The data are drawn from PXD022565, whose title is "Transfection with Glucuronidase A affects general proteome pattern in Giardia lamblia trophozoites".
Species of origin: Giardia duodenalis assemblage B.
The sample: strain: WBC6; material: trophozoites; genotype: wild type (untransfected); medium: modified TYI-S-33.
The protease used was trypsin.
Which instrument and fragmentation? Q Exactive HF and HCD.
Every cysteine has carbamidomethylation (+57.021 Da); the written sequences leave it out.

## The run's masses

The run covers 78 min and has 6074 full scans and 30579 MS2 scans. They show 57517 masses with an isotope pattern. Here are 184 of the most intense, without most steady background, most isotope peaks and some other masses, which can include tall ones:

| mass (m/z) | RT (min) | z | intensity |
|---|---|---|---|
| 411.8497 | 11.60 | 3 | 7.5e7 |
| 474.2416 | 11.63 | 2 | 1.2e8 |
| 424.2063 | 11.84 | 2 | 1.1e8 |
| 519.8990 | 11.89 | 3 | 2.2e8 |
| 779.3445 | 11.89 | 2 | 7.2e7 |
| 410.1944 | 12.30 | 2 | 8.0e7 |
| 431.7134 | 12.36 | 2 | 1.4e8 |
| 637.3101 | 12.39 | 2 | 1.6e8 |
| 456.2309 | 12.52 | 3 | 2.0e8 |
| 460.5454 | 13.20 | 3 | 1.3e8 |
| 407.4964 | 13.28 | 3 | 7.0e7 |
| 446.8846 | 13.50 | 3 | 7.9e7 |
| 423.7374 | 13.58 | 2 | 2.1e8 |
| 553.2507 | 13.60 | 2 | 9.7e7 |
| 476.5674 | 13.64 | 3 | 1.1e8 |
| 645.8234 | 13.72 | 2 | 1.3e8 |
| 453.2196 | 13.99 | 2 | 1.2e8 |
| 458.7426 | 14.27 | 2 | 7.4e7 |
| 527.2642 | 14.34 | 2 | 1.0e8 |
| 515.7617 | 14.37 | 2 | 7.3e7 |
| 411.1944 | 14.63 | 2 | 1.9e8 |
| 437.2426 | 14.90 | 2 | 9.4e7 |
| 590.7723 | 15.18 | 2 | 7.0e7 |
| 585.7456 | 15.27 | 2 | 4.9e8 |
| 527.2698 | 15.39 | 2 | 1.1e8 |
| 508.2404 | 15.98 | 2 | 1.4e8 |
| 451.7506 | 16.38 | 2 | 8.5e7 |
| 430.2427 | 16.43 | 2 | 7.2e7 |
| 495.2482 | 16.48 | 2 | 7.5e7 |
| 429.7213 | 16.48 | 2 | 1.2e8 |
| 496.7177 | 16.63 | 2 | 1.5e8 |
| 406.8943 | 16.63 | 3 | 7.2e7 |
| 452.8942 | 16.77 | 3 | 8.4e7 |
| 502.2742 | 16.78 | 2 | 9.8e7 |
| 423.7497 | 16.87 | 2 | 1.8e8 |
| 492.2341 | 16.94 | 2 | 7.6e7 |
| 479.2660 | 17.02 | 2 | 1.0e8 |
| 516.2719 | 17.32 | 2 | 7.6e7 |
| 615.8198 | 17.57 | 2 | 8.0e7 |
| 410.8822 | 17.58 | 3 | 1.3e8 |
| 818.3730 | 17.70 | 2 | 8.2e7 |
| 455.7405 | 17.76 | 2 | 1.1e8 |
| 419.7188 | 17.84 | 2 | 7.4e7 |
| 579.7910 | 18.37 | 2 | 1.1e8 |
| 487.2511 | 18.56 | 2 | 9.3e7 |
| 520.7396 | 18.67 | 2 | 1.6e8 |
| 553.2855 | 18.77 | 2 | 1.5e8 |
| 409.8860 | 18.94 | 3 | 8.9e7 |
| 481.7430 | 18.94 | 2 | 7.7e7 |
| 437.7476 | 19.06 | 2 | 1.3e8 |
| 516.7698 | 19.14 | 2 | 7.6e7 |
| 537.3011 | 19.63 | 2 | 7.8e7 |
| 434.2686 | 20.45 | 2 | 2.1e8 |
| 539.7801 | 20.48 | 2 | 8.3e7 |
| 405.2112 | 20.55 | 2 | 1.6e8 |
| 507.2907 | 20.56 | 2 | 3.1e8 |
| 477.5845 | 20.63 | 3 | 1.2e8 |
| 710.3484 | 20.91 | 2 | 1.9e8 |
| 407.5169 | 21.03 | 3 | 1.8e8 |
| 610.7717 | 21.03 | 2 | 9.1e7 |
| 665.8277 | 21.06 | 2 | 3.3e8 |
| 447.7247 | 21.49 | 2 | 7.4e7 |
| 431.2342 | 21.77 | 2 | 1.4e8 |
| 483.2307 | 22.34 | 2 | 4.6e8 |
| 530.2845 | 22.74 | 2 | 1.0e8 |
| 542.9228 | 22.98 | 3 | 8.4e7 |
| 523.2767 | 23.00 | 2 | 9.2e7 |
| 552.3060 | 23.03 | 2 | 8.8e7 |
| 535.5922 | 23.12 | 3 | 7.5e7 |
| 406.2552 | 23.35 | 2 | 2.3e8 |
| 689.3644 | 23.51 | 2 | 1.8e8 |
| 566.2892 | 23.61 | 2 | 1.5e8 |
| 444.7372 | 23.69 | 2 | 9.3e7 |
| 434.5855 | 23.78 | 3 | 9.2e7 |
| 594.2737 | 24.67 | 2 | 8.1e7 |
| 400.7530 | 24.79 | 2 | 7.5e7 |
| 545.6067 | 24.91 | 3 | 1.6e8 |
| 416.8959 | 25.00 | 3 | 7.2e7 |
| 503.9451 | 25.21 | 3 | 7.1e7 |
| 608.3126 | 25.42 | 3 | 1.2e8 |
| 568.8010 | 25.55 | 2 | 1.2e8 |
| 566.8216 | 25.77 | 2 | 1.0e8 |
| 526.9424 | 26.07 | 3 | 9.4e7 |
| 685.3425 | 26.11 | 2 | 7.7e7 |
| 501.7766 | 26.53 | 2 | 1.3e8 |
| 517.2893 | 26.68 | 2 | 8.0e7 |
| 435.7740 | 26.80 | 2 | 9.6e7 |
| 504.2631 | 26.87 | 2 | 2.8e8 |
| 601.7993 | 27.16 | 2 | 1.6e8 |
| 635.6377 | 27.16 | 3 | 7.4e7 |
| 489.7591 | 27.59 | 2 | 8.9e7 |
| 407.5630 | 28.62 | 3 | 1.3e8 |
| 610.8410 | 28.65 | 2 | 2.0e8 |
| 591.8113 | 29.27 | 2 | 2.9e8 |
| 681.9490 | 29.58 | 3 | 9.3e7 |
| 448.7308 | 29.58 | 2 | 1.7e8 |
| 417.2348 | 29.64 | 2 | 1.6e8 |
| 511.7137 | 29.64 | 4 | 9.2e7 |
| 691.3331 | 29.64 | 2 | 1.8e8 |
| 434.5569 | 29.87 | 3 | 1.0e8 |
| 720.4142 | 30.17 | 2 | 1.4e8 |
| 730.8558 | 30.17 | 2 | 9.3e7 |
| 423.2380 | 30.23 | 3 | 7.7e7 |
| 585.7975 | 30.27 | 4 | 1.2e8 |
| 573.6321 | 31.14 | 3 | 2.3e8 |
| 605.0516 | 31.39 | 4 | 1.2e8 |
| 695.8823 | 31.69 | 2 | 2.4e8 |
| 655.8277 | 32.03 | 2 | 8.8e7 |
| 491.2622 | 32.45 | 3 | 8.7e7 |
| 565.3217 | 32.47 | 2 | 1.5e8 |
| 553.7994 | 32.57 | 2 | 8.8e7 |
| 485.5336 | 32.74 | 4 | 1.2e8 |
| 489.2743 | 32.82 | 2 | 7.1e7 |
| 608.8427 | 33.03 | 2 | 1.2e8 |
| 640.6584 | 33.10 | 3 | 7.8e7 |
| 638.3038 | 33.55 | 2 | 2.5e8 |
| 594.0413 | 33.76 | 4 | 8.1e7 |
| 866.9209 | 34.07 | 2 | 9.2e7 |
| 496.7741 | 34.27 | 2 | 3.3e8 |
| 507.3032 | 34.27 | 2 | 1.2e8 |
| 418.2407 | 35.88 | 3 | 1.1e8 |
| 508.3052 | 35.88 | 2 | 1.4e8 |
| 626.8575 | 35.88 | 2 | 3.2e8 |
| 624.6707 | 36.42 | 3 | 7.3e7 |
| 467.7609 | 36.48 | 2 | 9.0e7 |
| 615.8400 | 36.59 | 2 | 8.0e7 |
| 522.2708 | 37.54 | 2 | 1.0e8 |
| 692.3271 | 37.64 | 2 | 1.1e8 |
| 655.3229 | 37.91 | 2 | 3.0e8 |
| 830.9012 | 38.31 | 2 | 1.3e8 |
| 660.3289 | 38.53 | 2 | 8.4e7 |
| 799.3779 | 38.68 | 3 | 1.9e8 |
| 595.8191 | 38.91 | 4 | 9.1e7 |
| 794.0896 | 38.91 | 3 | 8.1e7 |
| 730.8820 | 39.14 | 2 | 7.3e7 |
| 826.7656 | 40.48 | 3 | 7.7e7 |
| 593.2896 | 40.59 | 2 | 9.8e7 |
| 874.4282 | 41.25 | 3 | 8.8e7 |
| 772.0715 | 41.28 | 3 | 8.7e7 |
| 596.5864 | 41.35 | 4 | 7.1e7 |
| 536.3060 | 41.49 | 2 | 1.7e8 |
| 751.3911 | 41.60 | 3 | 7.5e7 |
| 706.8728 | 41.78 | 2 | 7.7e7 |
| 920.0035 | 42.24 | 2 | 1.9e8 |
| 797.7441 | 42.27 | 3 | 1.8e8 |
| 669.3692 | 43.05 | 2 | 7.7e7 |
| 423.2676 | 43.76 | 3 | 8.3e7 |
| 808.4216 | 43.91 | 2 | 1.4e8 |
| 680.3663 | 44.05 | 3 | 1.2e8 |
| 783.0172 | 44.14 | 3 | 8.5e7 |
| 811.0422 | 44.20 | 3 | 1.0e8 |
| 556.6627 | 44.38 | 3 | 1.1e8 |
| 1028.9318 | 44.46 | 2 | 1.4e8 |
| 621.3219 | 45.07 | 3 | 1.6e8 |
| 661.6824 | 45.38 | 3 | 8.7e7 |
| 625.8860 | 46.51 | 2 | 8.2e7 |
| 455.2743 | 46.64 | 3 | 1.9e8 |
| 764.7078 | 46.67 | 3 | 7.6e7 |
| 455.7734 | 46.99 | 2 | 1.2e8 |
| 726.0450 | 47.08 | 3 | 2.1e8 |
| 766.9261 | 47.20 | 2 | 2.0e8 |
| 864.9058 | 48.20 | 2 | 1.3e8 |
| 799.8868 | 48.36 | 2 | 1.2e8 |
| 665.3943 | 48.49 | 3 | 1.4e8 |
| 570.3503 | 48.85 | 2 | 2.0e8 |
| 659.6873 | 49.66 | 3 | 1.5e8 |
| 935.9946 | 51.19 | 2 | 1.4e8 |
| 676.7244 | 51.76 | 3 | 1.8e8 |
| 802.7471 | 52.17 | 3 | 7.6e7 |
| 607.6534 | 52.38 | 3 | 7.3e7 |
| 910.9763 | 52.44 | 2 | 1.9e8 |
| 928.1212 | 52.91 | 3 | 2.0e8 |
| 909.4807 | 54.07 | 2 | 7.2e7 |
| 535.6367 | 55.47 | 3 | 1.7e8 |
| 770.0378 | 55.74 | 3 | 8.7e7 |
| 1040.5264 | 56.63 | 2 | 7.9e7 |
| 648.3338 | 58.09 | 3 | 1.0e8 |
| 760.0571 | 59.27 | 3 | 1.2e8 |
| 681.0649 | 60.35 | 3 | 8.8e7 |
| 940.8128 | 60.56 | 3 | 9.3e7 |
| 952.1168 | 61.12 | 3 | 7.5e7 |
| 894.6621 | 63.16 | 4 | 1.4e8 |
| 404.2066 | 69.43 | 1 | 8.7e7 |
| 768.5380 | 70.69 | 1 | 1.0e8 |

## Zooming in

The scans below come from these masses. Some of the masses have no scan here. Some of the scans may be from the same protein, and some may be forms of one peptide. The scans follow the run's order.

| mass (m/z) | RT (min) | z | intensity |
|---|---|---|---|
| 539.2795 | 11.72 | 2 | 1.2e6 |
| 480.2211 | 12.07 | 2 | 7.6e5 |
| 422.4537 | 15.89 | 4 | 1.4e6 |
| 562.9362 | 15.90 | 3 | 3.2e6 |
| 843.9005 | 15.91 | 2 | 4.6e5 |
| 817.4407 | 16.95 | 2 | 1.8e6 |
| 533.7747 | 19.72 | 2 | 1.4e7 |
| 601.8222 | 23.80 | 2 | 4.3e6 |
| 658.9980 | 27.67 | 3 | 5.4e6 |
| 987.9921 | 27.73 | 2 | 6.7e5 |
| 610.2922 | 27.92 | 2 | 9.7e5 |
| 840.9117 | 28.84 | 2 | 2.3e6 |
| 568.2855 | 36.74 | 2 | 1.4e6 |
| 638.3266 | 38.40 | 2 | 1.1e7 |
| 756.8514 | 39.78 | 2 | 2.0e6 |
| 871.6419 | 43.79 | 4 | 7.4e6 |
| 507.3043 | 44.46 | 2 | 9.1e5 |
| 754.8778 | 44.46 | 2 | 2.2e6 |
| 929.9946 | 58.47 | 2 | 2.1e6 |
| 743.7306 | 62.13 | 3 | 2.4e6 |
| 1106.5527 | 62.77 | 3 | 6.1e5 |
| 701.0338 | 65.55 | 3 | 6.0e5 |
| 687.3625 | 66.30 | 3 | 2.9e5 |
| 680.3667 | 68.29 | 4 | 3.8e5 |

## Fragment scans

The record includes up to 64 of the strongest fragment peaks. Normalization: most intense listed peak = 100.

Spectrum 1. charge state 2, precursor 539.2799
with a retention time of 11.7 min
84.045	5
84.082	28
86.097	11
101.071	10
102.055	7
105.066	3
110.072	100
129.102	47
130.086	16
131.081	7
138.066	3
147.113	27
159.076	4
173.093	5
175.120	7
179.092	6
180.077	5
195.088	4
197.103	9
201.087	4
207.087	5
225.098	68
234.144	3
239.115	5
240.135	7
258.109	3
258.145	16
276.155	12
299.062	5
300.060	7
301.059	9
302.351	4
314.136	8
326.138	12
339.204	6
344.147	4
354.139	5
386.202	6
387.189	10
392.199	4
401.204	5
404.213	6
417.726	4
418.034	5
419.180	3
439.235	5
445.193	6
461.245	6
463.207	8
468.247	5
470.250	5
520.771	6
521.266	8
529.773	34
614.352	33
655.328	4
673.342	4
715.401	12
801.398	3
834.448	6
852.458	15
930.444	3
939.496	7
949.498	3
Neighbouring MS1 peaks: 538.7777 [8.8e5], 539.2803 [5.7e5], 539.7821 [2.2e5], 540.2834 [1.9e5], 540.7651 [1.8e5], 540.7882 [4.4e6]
Peak annotations: imm(E-18) = 84.045, imm(K-17) = 84.082, imm(L/I) = 86.097, imm(Q) = 101.071, imm(E) = 102.055, imm(H) = 110.072, y1-18 = 129.102, y1-17 = 130.086, y1 = 147.113, a2 = 197.103, b2-18 = 207.087, b2 = 225.098, int. HT = 239.115, int. QE = 258.109, y2-18 = 258.145, y2 = 276.155, int. PLQ = 339.204, b3-18 = 344.147, y3-18 = 386.202, y3-17 = 387.189, b7-18^2 = 392.199, b7^2 = 401.204, y3 = 404.213, y7-18^2 = 417.726, b4-18 = 445.193, y8-18^2 = 461.245, b4 = 463.207, int. PLQE = 468.247, y8^2 = 470.250, prec-18^2 = 529.773, y5 = 614.352, b6-18 = 655.328, b6 = 673.342, y6 = 715.401, b7 = 801.398, y7-18 = 834.448, y7 = 852.458, b8 = 930.444, y8 = 939.496
Likeliest peptide: HSHTPLQEK at M+1
Estimated probability: 99%
Competing matches: none
Protein: Molecular chaperone/ Grp94/Hsp90 (QR46_0313, A0A132NZV9)

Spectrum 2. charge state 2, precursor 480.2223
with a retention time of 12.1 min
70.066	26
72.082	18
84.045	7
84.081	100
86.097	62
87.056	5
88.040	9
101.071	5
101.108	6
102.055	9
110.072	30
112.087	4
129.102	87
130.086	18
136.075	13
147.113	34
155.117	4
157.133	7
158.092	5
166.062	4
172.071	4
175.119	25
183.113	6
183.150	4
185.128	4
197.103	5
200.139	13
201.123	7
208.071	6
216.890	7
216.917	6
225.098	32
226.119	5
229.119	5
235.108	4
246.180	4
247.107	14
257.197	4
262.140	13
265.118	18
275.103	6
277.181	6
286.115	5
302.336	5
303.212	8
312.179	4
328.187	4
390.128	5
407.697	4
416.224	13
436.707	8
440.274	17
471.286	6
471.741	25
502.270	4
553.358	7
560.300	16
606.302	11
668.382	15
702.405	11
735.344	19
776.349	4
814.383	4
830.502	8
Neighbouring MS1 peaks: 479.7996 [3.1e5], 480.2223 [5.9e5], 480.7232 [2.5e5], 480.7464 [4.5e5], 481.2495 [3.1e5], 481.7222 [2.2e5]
Peak annotations: imm(E-18) = 84.045, imm(L/I) = 86.097, imm(E) = 102.055, imm(H) = 110.072, imm(R-17) = 112.087, y1-17 = 158.092, y1 = 175.119, a2 = 197.103, b2 = 225.098, y7^2 = 436.707, y5 = 606.302, y6 = 735.344
Likeliest peptide: SHECASLR
Estimated probability: 99%
Competing matches: none
Protein: Protein 21.1 (QR46_3041, A0A132NSF3)

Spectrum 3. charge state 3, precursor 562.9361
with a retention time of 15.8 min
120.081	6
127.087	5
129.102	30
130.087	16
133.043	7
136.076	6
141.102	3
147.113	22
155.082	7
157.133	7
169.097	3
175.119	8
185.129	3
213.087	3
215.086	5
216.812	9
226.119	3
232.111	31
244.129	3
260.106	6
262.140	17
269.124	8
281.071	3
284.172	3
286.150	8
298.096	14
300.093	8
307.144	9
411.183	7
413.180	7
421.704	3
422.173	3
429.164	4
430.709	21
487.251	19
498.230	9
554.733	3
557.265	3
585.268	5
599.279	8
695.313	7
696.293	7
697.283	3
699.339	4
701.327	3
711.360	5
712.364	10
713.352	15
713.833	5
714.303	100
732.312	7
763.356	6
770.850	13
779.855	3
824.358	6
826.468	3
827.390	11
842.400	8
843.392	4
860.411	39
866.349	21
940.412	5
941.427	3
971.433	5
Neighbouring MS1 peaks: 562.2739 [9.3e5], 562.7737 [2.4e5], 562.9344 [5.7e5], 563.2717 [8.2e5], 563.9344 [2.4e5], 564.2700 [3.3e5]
Peak annotations: y1-18 = 129.102, y1-17 = 130.087, y1 = 147.113, int. PD = 213.087, y2-18 = 244.129, y2 = 262.140, b2-17 = 269.124, b2 = 286.150, y7-18^2 = 421.704, int. PDTD = 429.164, y7^2 = 430.709, y8^2 = 487.251, b4 = 498.230, prec-17^3 = 557.265, b5 = 599.279, b6-18 = 696.293, b6-17 = 697.283, y12^2 = 701.327, b6 = 714.303, y6 = 763.356, b13^2 = 770.850, b7 = 827.390, y7-18 = 842.400, y7-17 = 843.392, y7 = 860.411
Likeliest peptide: ERPDTDIPDRTEDK
Estimated probability: 99%
Competing matches: none
Protein: Molecular chaperone/ Grp94/Hsp90 (QR46_0313, A0A132NZV9)

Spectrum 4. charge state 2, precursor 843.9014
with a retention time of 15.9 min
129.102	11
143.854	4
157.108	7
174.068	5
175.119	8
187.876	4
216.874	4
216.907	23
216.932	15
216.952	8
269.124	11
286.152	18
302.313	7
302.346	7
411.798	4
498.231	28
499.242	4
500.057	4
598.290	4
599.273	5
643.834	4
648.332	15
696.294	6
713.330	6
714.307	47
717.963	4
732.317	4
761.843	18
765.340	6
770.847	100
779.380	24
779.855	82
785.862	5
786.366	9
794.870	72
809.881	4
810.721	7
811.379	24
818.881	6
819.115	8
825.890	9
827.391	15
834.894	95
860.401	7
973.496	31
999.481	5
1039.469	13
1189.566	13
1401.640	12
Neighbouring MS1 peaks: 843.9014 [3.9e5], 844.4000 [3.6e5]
Same neutral mass as scan 3, in a different charge state and at about the same time. The peaks in common include scan 3's b2, b4, b5, b6, b7, b13^2 and y7.
Peak annotations: y1-18 = 129.102, b2-17 = 269.124, b2 = 286.152, b4 = 498.231, b10^2 = 598.290, b5 = 599.273, y5 = 648.332, b6-18 = 696.294, b12^2 = 713.330, b6 = 714.307, b13-18^2 = 761.843, b13^2 = 770.847, y13^2 = 779.380, b7 = 827.391, prec-18^2 = 834.894, y7 = 860.401, y8 = 973.496, b9 = 1039.469, y10 = 1189.566, y12 = 1401.640
Likeliest peptide: ERPDTDIPDRTEDK
Estimated probability: 99%
Competing matches: none
Protein: Molecular chaperone/ Grp94/Hsp90 (QR46_0313, A0A132NZV9)

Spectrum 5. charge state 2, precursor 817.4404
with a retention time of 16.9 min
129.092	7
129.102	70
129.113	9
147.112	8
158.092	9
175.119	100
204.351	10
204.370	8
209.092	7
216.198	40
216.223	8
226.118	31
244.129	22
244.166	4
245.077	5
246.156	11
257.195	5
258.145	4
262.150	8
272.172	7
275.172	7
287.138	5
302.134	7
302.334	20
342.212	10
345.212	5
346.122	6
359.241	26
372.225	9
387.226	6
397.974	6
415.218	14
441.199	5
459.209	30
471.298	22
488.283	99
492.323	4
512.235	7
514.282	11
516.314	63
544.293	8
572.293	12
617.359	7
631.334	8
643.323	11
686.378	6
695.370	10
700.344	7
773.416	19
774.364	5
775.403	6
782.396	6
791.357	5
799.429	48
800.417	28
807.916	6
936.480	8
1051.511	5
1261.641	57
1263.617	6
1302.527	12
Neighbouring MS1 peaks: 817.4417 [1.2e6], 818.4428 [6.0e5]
Peak annotations: y1-18 = 129.102, y1 = 147.112, b2-18 = 226.118, b2 = 244.129, y2-17 = 258.145, y2 = 275.172, b3 = 372.225, y4 = 471.298, y11^2 = 631.334, y6 = 686.378, y12^2 = 695.370, prec-18^2 = 807.916, y8 = 936.480, y9 = 1051.511, y11 = 1261.641
Likeliest peptide: DKKPIDSYSQPVQK at M+1
Estimated probability: 90%
Competing matches: none

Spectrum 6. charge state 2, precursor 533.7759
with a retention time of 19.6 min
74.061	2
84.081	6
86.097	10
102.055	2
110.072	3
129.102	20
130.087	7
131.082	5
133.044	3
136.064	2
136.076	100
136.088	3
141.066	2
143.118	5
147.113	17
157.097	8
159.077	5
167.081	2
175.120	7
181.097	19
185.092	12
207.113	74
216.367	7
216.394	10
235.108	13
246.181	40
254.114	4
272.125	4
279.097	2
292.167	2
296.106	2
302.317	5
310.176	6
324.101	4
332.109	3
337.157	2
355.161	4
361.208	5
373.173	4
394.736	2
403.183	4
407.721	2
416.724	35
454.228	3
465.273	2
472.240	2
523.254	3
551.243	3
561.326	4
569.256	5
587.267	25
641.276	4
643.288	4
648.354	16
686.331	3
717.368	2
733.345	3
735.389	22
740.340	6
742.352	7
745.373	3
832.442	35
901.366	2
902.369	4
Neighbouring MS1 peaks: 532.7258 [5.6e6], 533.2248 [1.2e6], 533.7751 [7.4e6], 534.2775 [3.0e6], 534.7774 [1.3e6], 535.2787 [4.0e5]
Peak annotations: imm(T) = 74.061, imm(K-17) = 84.081, y1-18 = 129.102, y1-17 = 130.087, imm(Y) = 136.076, y1 = 147.113, int. PS-28 = 157.097, int. PS-18 = 167.081, int. PS = 185.092, a2 = 207.113, b2 = 235.108, y2 = 246.181, int. PSS-18 = 254.114, int. PSS = 272.125, y3 = 361.208, int. PSST = 373.173, int. STVD = 403.183, y8-18^2 = 407.721, y8^2 = 416.724, int. PSSTV = 472.240, y5 = 561.326, int. PSSTVD = 587.267, y6 = 648.354, y7 = 735.389, y8 = 832.442
Likeliest peptide: AYPSSTVDVK
Estimated probability: 99%
Competing matches: none

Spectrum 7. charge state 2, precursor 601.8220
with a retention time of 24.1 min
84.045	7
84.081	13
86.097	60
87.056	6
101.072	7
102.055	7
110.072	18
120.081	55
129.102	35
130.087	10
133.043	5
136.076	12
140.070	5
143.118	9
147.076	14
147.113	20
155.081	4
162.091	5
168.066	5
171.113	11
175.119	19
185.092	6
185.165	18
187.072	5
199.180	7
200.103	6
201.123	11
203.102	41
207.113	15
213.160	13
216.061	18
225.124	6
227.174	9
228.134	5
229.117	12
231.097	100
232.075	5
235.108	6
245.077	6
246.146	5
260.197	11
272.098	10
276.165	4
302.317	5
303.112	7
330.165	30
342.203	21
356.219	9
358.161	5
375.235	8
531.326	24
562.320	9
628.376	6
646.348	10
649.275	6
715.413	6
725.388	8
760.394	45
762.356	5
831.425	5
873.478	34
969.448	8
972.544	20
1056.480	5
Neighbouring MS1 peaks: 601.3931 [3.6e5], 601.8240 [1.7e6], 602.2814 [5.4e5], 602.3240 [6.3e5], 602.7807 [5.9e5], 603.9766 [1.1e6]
Peak annotations: imm(E-18) = 84.045, imm(L/I) = 86.097, imm(N) = 87.056, imm(E) = 102.055, y1 = 175.119, int. VI-28 = 185.165, int. VT = 201.123, a2 = 203.102, int. VI = 213.160, int. IN = 228.134, int. EV = 229.117, b2 = 231.097, y2 = 276.165, b3 = 330.165, int. EVI = 342.203, y3 = 375.235, y5 = 531.326, y6 = 646.348, y7 = 760.394, y8 = 873.478, y9 = 972.544
Likeliest peptide: TEVINDGVVTR
Estimated probability: 99%
Competing matches: none

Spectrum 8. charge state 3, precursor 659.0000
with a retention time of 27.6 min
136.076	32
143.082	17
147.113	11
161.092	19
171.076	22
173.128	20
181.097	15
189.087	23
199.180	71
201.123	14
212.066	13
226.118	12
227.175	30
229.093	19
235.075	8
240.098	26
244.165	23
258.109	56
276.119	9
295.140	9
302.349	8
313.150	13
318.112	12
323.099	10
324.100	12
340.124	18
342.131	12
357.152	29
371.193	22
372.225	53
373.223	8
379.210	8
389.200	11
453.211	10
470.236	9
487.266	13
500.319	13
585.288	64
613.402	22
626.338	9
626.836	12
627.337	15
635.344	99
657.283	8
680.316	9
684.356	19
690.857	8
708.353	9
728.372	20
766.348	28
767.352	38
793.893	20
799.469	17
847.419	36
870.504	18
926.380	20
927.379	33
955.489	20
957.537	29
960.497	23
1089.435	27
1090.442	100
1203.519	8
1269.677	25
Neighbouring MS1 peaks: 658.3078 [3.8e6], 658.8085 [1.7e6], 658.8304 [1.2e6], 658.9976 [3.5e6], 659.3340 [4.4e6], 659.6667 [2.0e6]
Peak annotations: y1 = 147.113, a2 = 161.092, b2-18 = 171.076, b2 = 189.087, b3-18 = 258.109, b3 = 276.119, int. PSQ-18 = 295.140, int. PSQ = 313.150, int. MGE = 318.112, b4-18 = 371.193, y3 = 372.225, b4 = 389.200, y4 = 500.319, y5 = 613.402, y12-18^2 = 626.338, y12-17^2 = 626.836, y12-17^2 13C = 627.337, y12^2 = 635.344, y13-18^2 = 690.857, y14^2 = 728.372, y15^2 = 793.893, y7 = 799.469, y8 = 870.504, y9 = 957.537, y12 = 1269.677
Likeliest peptide: STSLMGEPSQSAADLKPQK
Estimated probability: 99%
Competing matches: none
Likely also present: NNQLYVPDEPK (2+), giving b2 = 229.093, y2 = 244.165, b3 = 357.152, b4 = 470.236, y5 = 585.288, y6 = 684.356, y7 = 847.419

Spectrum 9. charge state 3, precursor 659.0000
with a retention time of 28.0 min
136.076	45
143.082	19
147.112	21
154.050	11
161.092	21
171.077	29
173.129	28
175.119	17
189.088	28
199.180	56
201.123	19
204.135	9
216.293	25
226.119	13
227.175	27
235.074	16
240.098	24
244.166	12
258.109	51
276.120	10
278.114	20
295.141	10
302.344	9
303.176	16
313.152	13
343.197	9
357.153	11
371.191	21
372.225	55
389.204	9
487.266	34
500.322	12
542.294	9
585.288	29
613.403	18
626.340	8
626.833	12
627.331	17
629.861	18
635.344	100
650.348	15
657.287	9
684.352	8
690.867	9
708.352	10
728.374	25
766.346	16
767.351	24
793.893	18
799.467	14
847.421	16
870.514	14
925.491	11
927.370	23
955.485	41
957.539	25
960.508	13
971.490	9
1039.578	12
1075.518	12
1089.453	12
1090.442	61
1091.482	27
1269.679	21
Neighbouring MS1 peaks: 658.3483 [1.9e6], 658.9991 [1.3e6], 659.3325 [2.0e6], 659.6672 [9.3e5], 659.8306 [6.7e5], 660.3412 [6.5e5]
The same precursor as scan 8 and at about the same time. The peaks in common include scan 8's y5, y7, y8, y9, y12, y12^2, y14^2 and y15^2.
Peak annotations: y1 = 147.112, a2 = 161.092, b2-18 = 171.077, b2 = 189.088, b3-18 = 258.109, b3 = 276.120, int. PSQ-18 = 295.141, int. PSQ = 313.152, b4-18 = 371.191, y3 = 372.225, b4 = 389.204, y4 = 500.322, y5 = 613.403, y12-18^2 = 626.340, y12-17^2 = 626.833, y12-17^2 13C = 627.331, y12^2 = 635.344, y13-18^2 = 690.867, y14^2 = 728.374, y15^2 = 793.893, y7 = 799.467, y8 = 870.514, y9 = 957.539, y12 = 1269.679
Likeliest peptide: STSLMGEPSQSAADLKPQK
Estimated probability: 99%
Competing matches: none

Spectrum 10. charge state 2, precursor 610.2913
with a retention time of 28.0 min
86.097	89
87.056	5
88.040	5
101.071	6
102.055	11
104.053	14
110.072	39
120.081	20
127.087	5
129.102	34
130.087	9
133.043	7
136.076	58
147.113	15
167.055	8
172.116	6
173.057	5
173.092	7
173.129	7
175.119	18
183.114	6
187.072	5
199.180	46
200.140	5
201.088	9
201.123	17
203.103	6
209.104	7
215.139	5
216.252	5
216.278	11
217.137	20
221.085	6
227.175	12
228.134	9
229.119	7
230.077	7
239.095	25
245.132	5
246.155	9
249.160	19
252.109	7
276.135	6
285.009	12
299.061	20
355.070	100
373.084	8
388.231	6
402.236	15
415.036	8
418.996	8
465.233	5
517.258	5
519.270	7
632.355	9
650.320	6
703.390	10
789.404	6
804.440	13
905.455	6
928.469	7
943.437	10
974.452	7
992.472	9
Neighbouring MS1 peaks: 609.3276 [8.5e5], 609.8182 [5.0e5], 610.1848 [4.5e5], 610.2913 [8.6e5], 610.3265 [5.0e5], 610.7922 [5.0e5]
Peak annotations: imm(L/I) = 86.097, a1 = 88.040, imm(E) = 102.055, imm(M) = 104.053, b2 = 173.057, y1 = 175.119, b3 = 230.077, y2 = 246.155, y4 = 388.231, y5 = 519.270, y6 = 632.355, y7 = 703.390, y8 = 804.440
Likeliest peptide: DGGGETALMAAAR
Estimated probability: 99%
Competing matches: none
Protein: Protein 21.1 (QR46_3041, A0A132NSF3)

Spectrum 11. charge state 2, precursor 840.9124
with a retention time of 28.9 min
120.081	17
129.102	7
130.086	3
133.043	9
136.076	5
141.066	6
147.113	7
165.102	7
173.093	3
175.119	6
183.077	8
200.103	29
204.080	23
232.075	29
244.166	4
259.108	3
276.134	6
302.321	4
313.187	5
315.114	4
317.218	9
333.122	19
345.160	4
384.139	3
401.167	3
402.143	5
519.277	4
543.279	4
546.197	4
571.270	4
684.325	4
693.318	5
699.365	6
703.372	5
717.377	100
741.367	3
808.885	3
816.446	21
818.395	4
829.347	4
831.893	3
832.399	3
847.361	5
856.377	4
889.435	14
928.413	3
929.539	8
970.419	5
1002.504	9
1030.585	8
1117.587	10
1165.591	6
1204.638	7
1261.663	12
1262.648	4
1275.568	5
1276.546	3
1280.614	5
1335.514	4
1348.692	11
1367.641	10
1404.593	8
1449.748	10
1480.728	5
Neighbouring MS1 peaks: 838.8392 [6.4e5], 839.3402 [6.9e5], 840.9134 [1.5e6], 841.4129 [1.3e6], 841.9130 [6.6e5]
Peak annotations: y1-18 = 129.102, y1-17 = 130.086, a1 = 133.043, y1 = 147.113, int. AT = 173.093, a2 = 204.080, b2 = 232.075, b3-18 = 315.114, y3 = 317.218, b3 = 333.122, int. PTSD = 401.167, b4-18 = 402.143, y5 = 519.277, b6-18 = 546.197, int. PTSDGL = 571.270, y7-18 = 699.365, y7 = 717.377, y8 = 816.446, prec-17^2 = 832.399, b9-18 = 847.361, y10 = 1030.585, y12 = 1204.638, y13 = 1261.663, y14 = 1348.692, y15 = 1449.748
Likeliest peptide: CATSGSSTLVPTSDGLK
Estimated probability: 99%
Competing matches: none
Likely also present: AQLSDYIADNAQKDK (2+), giving b2 = 200.103, b3 = 313.187, y6 = 703.372, y7 = 818.395, y8 = 889.435, y10 = 1165.591, y11 = 1280.614, y12 = 1367.641, y13 = 1480.728

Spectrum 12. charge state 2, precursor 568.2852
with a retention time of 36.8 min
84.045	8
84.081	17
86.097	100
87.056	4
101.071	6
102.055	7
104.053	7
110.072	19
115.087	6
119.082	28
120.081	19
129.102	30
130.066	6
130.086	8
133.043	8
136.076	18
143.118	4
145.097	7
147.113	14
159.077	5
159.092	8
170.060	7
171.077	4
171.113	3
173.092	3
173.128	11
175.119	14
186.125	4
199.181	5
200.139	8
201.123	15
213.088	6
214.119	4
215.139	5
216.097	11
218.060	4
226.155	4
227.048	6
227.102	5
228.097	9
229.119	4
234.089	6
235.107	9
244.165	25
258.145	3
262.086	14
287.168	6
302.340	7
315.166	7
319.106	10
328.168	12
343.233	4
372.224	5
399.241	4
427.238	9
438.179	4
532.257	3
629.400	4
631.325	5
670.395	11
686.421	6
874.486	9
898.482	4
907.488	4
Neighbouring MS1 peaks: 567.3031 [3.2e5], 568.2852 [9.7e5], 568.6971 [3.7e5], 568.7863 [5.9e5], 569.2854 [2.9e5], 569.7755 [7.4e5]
Peak annotations: imm(K-17) = 84.081, imm(M) = 104.053, imm(F) = 120.081, y1-18 = 129.102, y1-17 = 130.086, imm(C(cam)) = 133.043, y1 = 147.113, y2-18 = 226.155, a2 = 234.089, y2 = 244.165, b2 = 262.086, b3 = 319.106, int. PMV = 328.168, y3 = 343.233, int. PMVV = 427.238, y6 = 670.395, y8 = 874.486
Likeliest peptide: TCGFPMVVPK
Estimated probability: 99%
Competing matches: none

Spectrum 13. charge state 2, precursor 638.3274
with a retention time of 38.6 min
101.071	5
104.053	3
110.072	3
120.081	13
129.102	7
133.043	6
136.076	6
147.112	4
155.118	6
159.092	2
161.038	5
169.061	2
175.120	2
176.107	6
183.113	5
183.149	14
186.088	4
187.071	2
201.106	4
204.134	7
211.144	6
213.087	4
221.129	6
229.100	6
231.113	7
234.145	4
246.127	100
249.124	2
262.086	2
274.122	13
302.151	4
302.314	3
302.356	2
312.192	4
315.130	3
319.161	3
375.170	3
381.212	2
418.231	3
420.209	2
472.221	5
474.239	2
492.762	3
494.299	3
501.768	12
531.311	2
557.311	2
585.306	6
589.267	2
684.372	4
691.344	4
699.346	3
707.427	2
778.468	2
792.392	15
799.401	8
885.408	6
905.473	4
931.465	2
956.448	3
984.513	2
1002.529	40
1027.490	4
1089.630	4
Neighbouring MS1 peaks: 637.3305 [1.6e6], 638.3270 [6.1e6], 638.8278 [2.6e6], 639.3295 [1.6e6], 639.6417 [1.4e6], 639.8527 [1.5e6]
Peak annotations: y1-18 = 129.102, a1 = 133.043, y1 = 147.112, int. IP-28 = 183.149, y2 = 204.134, int. IP = 211.144, a2 = 246.127, int. TC = 262.086, b2 = 274.122, int. PIT = 312.192, y3 = 319.161, int. ITC = 375.170, y4 = 418.231, int. PITC = 472.221, int. TCIV = 474.239, y9-18^2 = 492.762, y9^2 = 501.768, y5 = 531.311, a5 = 557.311, b5 = 585.306, int. PITCIV = 684.372, y6 = 691.344, y7 = 792.392, y8 = 905.473, y9-18 = 984.513, y9 = 1002.529
Likeliest peptide: CIPITCIVDGK
Estimated probability: 99%
Competing matches: none
Likely also present: FTAAGEFSNGFK (2+), giving b2 = 249.124, y6 = 699.346, y8 = 885.408, y9 = 956.448, y10 = 1027.490

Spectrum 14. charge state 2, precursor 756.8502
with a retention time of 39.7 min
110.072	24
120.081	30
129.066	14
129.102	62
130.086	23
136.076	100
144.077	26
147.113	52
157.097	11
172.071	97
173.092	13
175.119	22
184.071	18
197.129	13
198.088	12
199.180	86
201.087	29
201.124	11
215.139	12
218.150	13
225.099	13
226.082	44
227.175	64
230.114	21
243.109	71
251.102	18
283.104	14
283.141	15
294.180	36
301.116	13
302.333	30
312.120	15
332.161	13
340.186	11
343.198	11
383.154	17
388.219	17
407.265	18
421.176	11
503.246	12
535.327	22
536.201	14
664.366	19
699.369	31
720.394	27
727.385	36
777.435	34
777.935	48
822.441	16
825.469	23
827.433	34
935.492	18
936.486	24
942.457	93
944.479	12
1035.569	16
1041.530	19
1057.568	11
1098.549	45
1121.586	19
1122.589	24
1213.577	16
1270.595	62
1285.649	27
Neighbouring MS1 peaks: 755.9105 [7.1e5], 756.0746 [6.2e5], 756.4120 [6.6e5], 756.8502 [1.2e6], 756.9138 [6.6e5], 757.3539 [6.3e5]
Peak annotations: imm(F) = 120.081, int. GA = 129.066, y1-18 = 129.102, y1-17 = 130.086, imm(Y) = 136.076, a2 = 144.077, y1 = 147.113, int. GV = 157.097, b2 = 172.071, b3-18 = 225.099, b3-17 = 226.082, b3 = 243.109, b4-17 = 283.104, y2 = 294.180, int. GAGD = 301.116, y3 = 407.265, y4 = 535.327, int. DYEQ = 536.201, y5 = 664.366, y6 = 827.433, y7 = 942.457, y8 = 1041.530, y9 = 1098.549, y10 = 1213.577, y11 = 1270.595
Likeliest peptide: NGAGDGVDYEQLFK
Estimated probability: 99%
Competing matches: none

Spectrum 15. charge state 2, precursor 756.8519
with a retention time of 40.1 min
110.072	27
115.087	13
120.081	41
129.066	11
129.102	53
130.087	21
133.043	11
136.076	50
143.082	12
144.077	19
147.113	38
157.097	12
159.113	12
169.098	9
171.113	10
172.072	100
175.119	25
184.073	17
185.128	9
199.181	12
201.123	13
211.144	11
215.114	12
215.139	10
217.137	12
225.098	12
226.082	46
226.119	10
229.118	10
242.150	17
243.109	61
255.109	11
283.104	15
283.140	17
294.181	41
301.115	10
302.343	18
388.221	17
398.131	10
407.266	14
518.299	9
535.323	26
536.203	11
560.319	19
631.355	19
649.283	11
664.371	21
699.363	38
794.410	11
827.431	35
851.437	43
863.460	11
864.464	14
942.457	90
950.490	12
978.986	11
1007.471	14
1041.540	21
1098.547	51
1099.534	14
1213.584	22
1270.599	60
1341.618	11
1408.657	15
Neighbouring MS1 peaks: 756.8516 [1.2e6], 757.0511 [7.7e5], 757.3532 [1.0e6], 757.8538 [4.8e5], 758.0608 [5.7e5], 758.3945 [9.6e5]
Same precursor as scan 14 and at about the same time. Recurring here: that scan's y3, y4, y5, y6, y7, y9, y10 and y11.
Peak annotations: imm(F) = 120.081, int. GA = 129.066, y1-18 = 129.102, y1-17 = 130.087, imm(Y) = 136.076, a2 = 144.077, y1 = 147.113, int. GV = 157.097, b2 = 172.072, a3 = 215.114, b3-18 = 225.098, b3-17 = 226.082, int. QL = 242.150, b3 = 243.109, b4-17 = 283.104, y2 = 294.181, int. GAGD = 301.115, b5-17 = 398.131, y3 = 407.266, y4-17 = 518.299, y4 = 535.323, int. DYEQ = 536.203, y5 = 664.371, y6 = 827.431, y7 = 942.457, y9 = 1098.547, y10 = 1213.584, y11 = 1270.599
Likeliest peptide: NGAGDGVDYEQLFK
Estimated probability: 99%
Competing matches: none

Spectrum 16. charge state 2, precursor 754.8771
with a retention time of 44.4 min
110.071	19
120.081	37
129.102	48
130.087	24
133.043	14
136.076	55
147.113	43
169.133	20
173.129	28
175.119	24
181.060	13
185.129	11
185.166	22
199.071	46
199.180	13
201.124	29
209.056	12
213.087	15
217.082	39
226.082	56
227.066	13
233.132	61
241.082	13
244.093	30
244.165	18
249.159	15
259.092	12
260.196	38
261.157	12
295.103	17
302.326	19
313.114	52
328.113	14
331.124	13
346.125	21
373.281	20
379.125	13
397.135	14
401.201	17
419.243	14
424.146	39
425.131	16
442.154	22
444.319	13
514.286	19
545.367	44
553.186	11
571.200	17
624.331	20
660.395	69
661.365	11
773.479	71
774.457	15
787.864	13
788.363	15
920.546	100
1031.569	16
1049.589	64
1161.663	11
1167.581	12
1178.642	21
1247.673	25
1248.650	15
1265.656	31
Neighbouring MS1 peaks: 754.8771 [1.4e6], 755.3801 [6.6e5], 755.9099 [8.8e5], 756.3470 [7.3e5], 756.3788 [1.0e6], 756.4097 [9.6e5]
Peak annotations: imm(F) = 120.081, y1-18 = 129.102, y1-17 = 130.087, y1 = 147.113, int. AL = 185.129, int. SE-18 = 199.071, int. SE = 217.082, b2-18 = 226.082, b2-17 = 227.066, int. EE-18 = 241.082, b2 = 244.093, int. EE = 259.092, y2 = 260.196, b3-18 = 313.114, int. SEE-18 = 328.113, b3 = 331.124, int. SEE = 346.125, y3 = 373.281, int. LDTA = 401.201, b4-18 = 442.154, y4 = 444.319, y5 = 545.367, b5-18 = 571.200, y11-18^2 = 624.331, y6 = 660.395, y7 = 773.479, y8 = 920.546, y9 = 1049.589, y10 = 1178.642, y11 = 1265.656
Likeliest peptide: ENSEEFLDTALLK
Estimated probability: 99%
Competing matches: none
Protein: Molecular chaperone/ Grp94/Hsp90 (QR46_0313, A0A132NZV9)

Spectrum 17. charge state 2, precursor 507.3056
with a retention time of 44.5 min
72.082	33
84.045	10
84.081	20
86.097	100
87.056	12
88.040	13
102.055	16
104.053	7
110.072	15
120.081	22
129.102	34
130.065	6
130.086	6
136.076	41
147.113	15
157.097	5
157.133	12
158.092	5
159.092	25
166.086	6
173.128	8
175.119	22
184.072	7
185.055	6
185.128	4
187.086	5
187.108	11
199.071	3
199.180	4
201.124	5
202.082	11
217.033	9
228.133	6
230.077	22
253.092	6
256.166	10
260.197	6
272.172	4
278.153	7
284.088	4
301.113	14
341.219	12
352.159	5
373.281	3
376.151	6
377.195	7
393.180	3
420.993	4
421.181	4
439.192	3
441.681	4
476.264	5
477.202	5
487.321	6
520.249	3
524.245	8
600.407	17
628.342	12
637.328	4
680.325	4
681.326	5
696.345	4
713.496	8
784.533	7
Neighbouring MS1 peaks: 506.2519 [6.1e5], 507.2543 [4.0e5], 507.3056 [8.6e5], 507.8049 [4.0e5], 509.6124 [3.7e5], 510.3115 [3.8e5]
Peak annotations: imm(K-17) = 84.081, imm(L/I) = 86.097, a1 = 87.056, imm(D) = 88.040, y1-18 = 129.102, y1-17 = 130.086, y1 = 147.113, a2 = 202.082, b2 = 230.077, y2 = 260.197, b3-17 = 284.088, b3 = 301.113, int. ILN = 341.219, y3 = 373.281, y4 = 487.321, y5 = 600.407, y6 = 713.496, y7 = 784.533
Likeliest peptide: NDAILNLLK
Estimated probability: 99%
Competing matches: none
Protein: Protein 21.1 (QR46_3041, A0A132NSF3)
Likely also present: HDVSVWLSSIDMK (3+), giving b2 = 253.092, y2 = 278.153, b3 = 352.159, y3 = 393.180, b4 = 439.192, y6 = 680.325

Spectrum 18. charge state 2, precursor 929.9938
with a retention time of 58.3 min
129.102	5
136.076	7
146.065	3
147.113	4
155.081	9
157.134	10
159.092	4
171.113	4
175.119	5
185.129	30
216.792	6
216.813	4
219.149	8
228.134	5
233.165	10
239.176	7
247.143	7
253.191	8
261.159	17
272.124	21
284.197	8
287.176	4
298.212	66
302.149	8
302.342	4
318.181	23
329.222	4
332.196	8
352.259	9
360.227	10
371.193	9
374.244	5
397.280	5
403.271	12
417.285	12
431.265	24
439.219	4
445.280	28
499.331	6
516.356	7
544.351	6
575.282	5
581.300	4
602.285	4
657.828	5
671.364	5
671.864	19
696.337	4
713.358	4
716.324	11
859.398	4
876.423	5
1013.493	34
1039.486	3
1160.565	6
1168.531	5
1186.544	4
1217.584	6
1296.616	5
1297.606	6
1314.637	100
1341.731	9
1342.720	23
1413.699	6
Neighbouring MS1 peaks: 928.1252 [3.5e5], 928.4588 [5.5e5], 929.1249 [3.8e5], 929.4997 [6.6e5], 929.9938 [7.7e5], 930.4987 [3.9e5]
Peak annotations: y1-18 = 129.102, imm(Y) = 136.076, y1 = 147.113, int. PG = 155.081, a2 = 157.134, b2 = 185.129, int. FV-28 = 219.149, int. LN = 228.134, int. IF-28 = 233.165, int. FV = 247.143, int. IF = 261.159, b3 = 298.212, int. PGF = 302.149, int. IFV = 360.227, int. LIF = 374.244, a4 = 417.285, y3 = 439.219, b4 = 445.280, a5 = 516.356, b5 = 544.351, int. PSLNY = 575.282, y4 = 602.285, y11^2 = 657.828, y5 = 716.324, y8 = 1013.493, y9 = 1160.565, y10 = 1217.584, y11-18 = 1296.616, y11-17 = 1297.606, y11 = 1314.637, y12 = 1413.699
Likeliest peptide: ALIFVPGFPSLNYYEK at M+1
Estimated probability: 99%
Competing matches: none
Protein: Molecular chaperone/ Grp94/Hsp90 (QR46_0313, A0A132NZV9)

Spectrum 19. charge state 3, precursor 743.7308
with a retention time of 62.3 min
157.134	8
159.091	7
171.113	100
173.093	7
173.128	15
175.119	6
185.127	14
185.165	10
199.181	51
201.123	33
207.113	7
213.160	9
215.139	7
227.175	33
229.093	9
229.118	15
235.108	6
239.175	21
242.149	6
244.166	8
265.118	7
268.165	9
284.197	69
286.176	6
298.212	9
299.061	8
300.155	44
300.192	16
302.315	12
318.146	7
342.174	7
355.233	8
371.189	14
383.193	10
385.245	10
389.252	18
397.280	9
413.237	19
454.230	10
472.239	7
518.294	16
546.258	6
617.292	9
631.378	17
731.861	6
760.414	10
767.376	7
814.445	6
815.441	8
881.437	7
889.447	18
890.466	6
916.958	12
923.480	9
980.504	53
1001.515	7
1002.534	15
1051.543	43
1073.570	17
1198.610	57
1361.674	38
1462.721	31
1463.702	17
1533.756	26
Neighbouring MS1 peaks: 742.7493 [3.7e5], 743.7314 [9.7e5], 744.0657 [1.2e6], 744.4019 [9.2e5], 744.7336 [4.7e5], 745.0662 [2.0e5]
Peak annotations: int. LA-28 = 157.134, b2 = 171.113, int. AT = 173.093, int. LA = 185.127, int. VL-28 = 185.165, int. LL-28 = 199.181, int. DI-28 = 201.123, int. VL = 213.160, int. LL = 227.175, int. DI = 229.118, int. TY = 265.118, int. IAT-18 = 268.165, b3 = 284.197, int. IAT = 286.176, int. LLA = 298.212, int. LAD = 300.155, y3 = 389.252, b4 = 397.280, int. LLAD = 413.237, y4 = 518.294, y5 = 631.378, y12^2 = 731.861, y6 = 760.414, y13^2 = 767.376, y15^2 = 881.437, y16^2 = 916.958, y7 = 923.480, y8 = 980.504, y9 = 1051.543, y10 = 1198.610, y11 = 1361.674, y12 = 1462.721, y13 = 1533.756
Likeliest peptide: AVLLADIATYFAGYEIENKK
Estimated probability: 99%
Competing matches: none
Protein: Molecular chaperone/ Grp94/Hsp90 (QR46_0313, A0A132NZV9)

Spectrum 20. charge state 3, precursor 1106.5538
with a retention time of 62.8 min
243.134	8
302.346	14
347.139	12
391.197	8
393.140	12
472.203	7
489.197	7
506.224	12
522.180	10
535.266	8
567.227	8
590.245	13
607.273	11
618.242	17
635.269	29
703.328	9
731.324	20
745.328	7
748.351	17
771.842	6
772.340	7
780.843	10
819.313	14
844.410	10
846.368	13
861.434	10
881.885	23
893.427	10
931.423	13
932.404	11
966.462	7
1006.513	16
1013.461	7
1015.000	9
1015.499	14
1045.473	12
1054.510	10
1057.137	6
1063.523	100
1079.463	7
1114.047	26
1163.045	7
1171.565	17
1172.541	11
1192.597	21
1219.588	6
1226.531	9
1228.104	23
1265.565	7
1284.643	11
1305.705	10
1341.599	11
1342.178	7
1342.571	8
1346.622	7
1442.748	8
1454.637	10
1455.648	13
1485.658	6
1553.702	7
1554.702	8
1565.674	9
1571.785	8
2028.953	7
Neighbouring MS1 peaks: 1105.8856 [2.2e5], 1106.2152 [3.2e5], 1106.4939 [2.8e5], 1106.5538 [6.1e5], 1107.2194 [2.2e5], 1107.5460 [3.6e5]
Peak annotations: b2 = 243.134, int. NYL = 391.197, int. DNY = 393.140, b4 = 472.203, int. DNYL = 506.224, int. EDNY = 522.180, y5 = 535.266, a5 = 607.273, b5-17 = 618.242, b5 = 635.269, b6-17 = 731.324, b6 = 748.351, b7-17 = 844.410, b7 = 861.434, y8 = 893.427, y18^2 = 966.462, y9 = 1006.513, y19^2 = 1015.000, y19^2 13C = 1015.499, y20-18^2 = 1054.510, y20^2 = 1063.523, y21^2 = 1114.047, y22-17^2 = 1163.045, y22^2 = 1171.565, y11 = 1192.597, y23-17^2 = 1219.588, y23^2 = 1228.104, y24^2 = 1284.643, y12 = 1305.705, y13 = 1442.748, y14 = 1571.785, y19 = 2028.953
Likeliest peptide: IEDNYLIIDTPPGTSDEHLSVINMLSAAMR at M+2
Estimated probability: 99%
Competing matches: none

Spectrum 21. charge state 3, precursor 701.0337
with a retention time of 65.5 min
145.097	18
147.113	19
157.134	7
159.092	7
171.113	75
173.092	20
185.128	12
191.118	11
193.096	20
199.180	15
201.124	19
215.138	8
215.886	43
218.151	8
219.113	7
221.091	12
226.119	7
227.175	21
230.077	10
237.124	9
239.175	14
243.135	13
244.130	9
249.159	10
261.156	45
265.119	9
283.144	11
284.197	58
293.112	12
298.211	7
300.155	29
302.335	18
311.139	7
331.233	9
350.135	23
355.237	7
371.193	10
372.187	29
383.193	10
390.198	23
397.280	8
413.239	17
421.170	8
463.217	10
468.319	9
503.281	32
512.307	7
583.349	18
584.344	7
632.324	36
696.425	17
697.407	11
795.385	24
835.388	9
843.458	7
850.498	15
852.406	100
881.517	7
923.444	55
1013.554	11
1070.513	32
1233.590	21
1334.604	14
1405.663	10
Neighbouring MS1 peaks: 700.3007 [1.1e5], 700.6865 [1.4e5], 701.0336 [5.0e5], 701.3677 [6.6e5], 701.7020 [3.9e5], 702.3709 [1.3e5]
Relative to scan 19, the neutral mass is about 128.09 Da lighter. Shared peaks include scan 19's b2, b3 and b4. Shifted by that mass: that scan's y3 to 261.156 (y2 here), y4 to 390.198 (y3 here), y5 to 503.281 (y4 here), y6 to 632.324 (y5 here), y7 to 795.385 (y6 here).
Peak annotations: int. AT-28 = 145.097, y1 = 147.113, int. LA-28 = 157.134, b2 = 171.113, int. AT = 173.092, int. LA = 185.128, int. FA-28 = 191.118, int. GY-28 = 193.096, int. LL-28 = 199.180, int. EI-28 = 215.138, int. FA = 219.113, int. GY = 221.091, int. LL = 227.175, int. TY-28 = 237.124, int. EI = 243.135, y2-17 = 244.130, y2 = 261.156, int. TY = 265.119, int. YF-28 = 283.144, b3 = 284.197, int. YE = 293.112, int. LLA = 298.211, int. LAD = 300.155, int. YF = 311.139, int. GYE = 350.135, int. ADIA = 371.193, y3-18 = 372.187, y3 = 390.198, b4 = 397.280, int. LLAD = 413.239, int. AGYE = 421.170, int. GYEI = 463.217, b5 = 468.319, y4 = 503.281, b6 = 583.349, y5 = 632.324, b7 = 696.425, y6 = 795.385, y7-17 = 835.388, b9-18 = 850.498, y7 = 852.406, y8 = 923.444, y9 = 1070.513, y10 = 1233.590, y12 = 1405.663
Likeliest peptide: AVLLADIATYFAGYEIENK
Estimated probability: 99%
Competing matches: none
Protein: Molecular chaperone/ Grp94/Hsp90 (QR46_0313, A0A132NZV9)

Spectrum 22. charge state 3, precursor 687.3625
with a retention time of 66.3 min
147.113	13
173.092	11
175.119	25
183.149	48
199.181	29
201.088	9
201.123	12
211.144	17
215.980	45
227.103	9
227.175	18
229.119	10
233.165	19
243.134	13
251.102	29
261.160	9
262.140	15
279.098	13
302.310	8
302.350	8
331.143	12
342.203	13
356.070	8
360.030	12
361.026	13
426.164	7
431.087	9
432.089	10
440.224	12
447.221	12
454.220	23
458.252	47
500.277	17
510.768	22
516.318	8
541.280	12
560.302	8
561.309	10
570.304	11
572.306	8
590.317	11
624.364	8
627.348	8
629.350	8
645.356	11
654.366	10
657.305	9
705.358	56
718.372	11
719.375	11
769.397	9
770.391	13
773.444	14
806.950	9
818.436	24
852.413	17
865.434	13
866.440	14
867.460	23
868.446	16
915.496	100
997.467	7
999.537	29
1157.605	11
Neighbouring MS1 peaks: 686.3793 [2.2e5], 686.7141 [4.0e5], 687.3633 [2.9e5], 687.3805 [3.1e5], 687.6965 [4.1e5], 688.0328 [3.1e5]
Peak annotations: none made
Likeliest peptide: unknown

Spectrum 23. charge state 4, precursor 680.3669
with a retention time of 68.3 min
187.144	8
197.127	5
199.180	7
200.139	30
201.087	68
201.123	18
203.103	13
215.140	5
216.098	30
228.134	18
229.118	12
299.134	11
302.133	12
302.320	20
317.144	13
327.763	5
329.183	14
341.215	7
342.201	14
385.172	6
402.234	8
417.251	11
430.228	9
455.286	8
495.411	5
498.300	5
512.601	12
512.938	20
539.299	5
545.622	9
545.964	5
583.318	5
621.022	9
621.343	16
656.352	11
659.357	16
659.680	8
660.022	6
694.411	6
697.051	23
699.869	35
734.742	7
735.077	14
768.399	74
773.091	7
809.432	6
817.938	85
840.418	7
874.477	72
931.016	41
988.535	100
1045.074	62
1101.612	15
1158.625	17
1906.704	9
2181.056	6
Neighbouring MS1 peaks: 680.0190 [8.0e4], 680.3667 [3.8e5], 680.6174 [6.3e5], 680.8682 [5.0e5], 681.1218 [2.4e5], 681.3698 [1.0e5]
Peak annotations: int. NL-28 = 200.139, b2 = 201.087, int. SL = 201.123, int. TT = 203.103, int. TN = 216.098, int. NL = 228.134, int. LD = 229.118, int. TTN-18 = 299.134, b3 = 302.133, int. TTN = 317.144, int. TNL = 329.183, int. NLL = 341.215, int. LLD = 342.201, b4-18 = 385.172, y6^2 = 417.251, int. TTNL = 430.228, int. LLDI = 455.286, y12^3 = 512.601, y12^3 13C = 512.938, y13^3 = 545.622, y14^3 = 583.318, y15^3 = 621.022, y10^2 = 656.352, y16^3 = 659.357, y17^3 = 697.051, y11^2 = 699.869, y18^3 = 734.742, y18^3 13C = 735.077, y12^2 = 768.399, y13-17^2 = 809.432, y13^2 = 817.938, b8-18 = 840.418, y14^2 = 874.477, y15^2 = 931.016, y16^2 = 988.535, y17^2 = 1045.074, y18^2 = 1101.612, y19^2 = 1158.625
Likeliest peptide: AETTNLLDIIVHSLYSDREIFLR
Estimated probability: 99%
Competing matches: none
Protein: Molecular chaperone/ Grp94/Hsp90 (QR46_0313, A0A132NZV9)

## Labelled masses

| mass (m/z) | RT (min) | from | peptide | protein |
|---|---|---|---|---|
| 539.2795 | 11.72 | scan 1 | HSHTPLQEK at M+1 | Molecular chaperone/ Grp94/Hsp90 (A0A132NZV9) |
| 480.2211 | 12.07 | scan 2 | SHECASLR | Protein 21.1 (A0A132NSF3) |
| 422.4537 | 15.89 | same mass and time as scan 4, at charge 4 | ERPDTDIPDRTEDK | Molecular chaperone/ Grp94/Hsp90 (A0A132NZV9) |
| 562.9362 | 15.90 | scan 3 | ERPDTDIPDRTEDK | Molecular chaperone/ Grp94/Hsp90 (A0A132NZV9) |
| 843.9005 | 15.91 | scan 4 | ERPDTDIPDRTEDK | Molecular chaperone/ Grp94/Hsp90 (A0A132NZV9) |
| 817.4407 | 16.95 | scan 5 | DKKPIDSYSQPVQK at M+1 | - |
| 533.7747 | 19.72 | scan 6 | AYPSSTVDVK | - |
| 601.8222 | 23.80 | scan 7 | TEVINDGVVTR | - |
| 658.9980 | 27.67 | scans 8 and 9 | STSLMGEPSQSAADLKPQK | - |
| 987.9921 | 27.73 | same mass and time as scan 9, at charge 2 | STSLMGEPSQSAADLKPQK | - |
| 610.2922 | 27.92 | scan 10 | DGGGETALMAAAR | Protein 21.1 (A0A132NSF3) |
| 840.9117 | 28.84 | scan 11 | CATSGSSTLVPTSDGLK | - |
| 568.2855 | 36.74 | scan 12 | TCGFPMVVPK | - |
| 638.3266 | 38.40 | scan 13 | CIPITCIVDGK | - |
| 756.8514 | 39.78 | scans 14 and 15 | NGAGDGVDYEQLFK | - |
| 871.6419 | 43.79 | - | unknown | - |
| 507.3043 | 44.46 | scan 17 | NDAILNLLK | Protein 21.1 (A0A132NSF3) |
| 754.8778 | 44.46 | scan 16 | ENSEEFLDTALLK | Molecular chaperone/ Grp94/Hsp90 (A0A132NZV9) |
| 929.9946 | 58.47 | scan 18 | ALIFVPGFPSLNYYEK at M+1 | Molecular chaperone/ Grp94/Hsp90 (A0A132NZV9) |
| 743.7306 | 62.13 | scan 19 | AVLLADIATYFAGYEIENKK | Molecular chaperone/ Grp94/Hsp90 (A0A132NZV9) |
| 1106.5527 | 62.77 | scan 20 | IEDNYLIIDTPPGTSDEHLSVINMLSAAMR at M+2 | - |
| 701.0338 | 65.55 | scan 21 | AVLLADIATYFAGYEIENK | Molecular chaperone/ Grp94/Hsp90 (A0A132NZV9) |
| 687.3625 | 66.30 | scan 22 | unknown | - |
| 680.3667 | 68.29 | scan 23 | AETTNLLDIIVHSLYSDREIFLR | Molecular chaperone/ Grp94/Hsp90 (A0A132NZV9) |

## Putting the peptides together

- Scans 1, 3, 4, 16, 18, 19, 21 and 23: 7 peptides of Molecular chaperone/ Grp94/Hsp90 (QR46_0313, A0A132NZV9). These scans cover residues 28-50, 222-234, 401-416, 691-704, 747-755 and 826-845 of its 877 residues.
- Scans 2, 10 and 17: 3 peptides of Protein 21.1 (QR46_3041, A0A132NSF3). These scans cover residues 33-45, 323-330 and 758-766 of its 768 residues.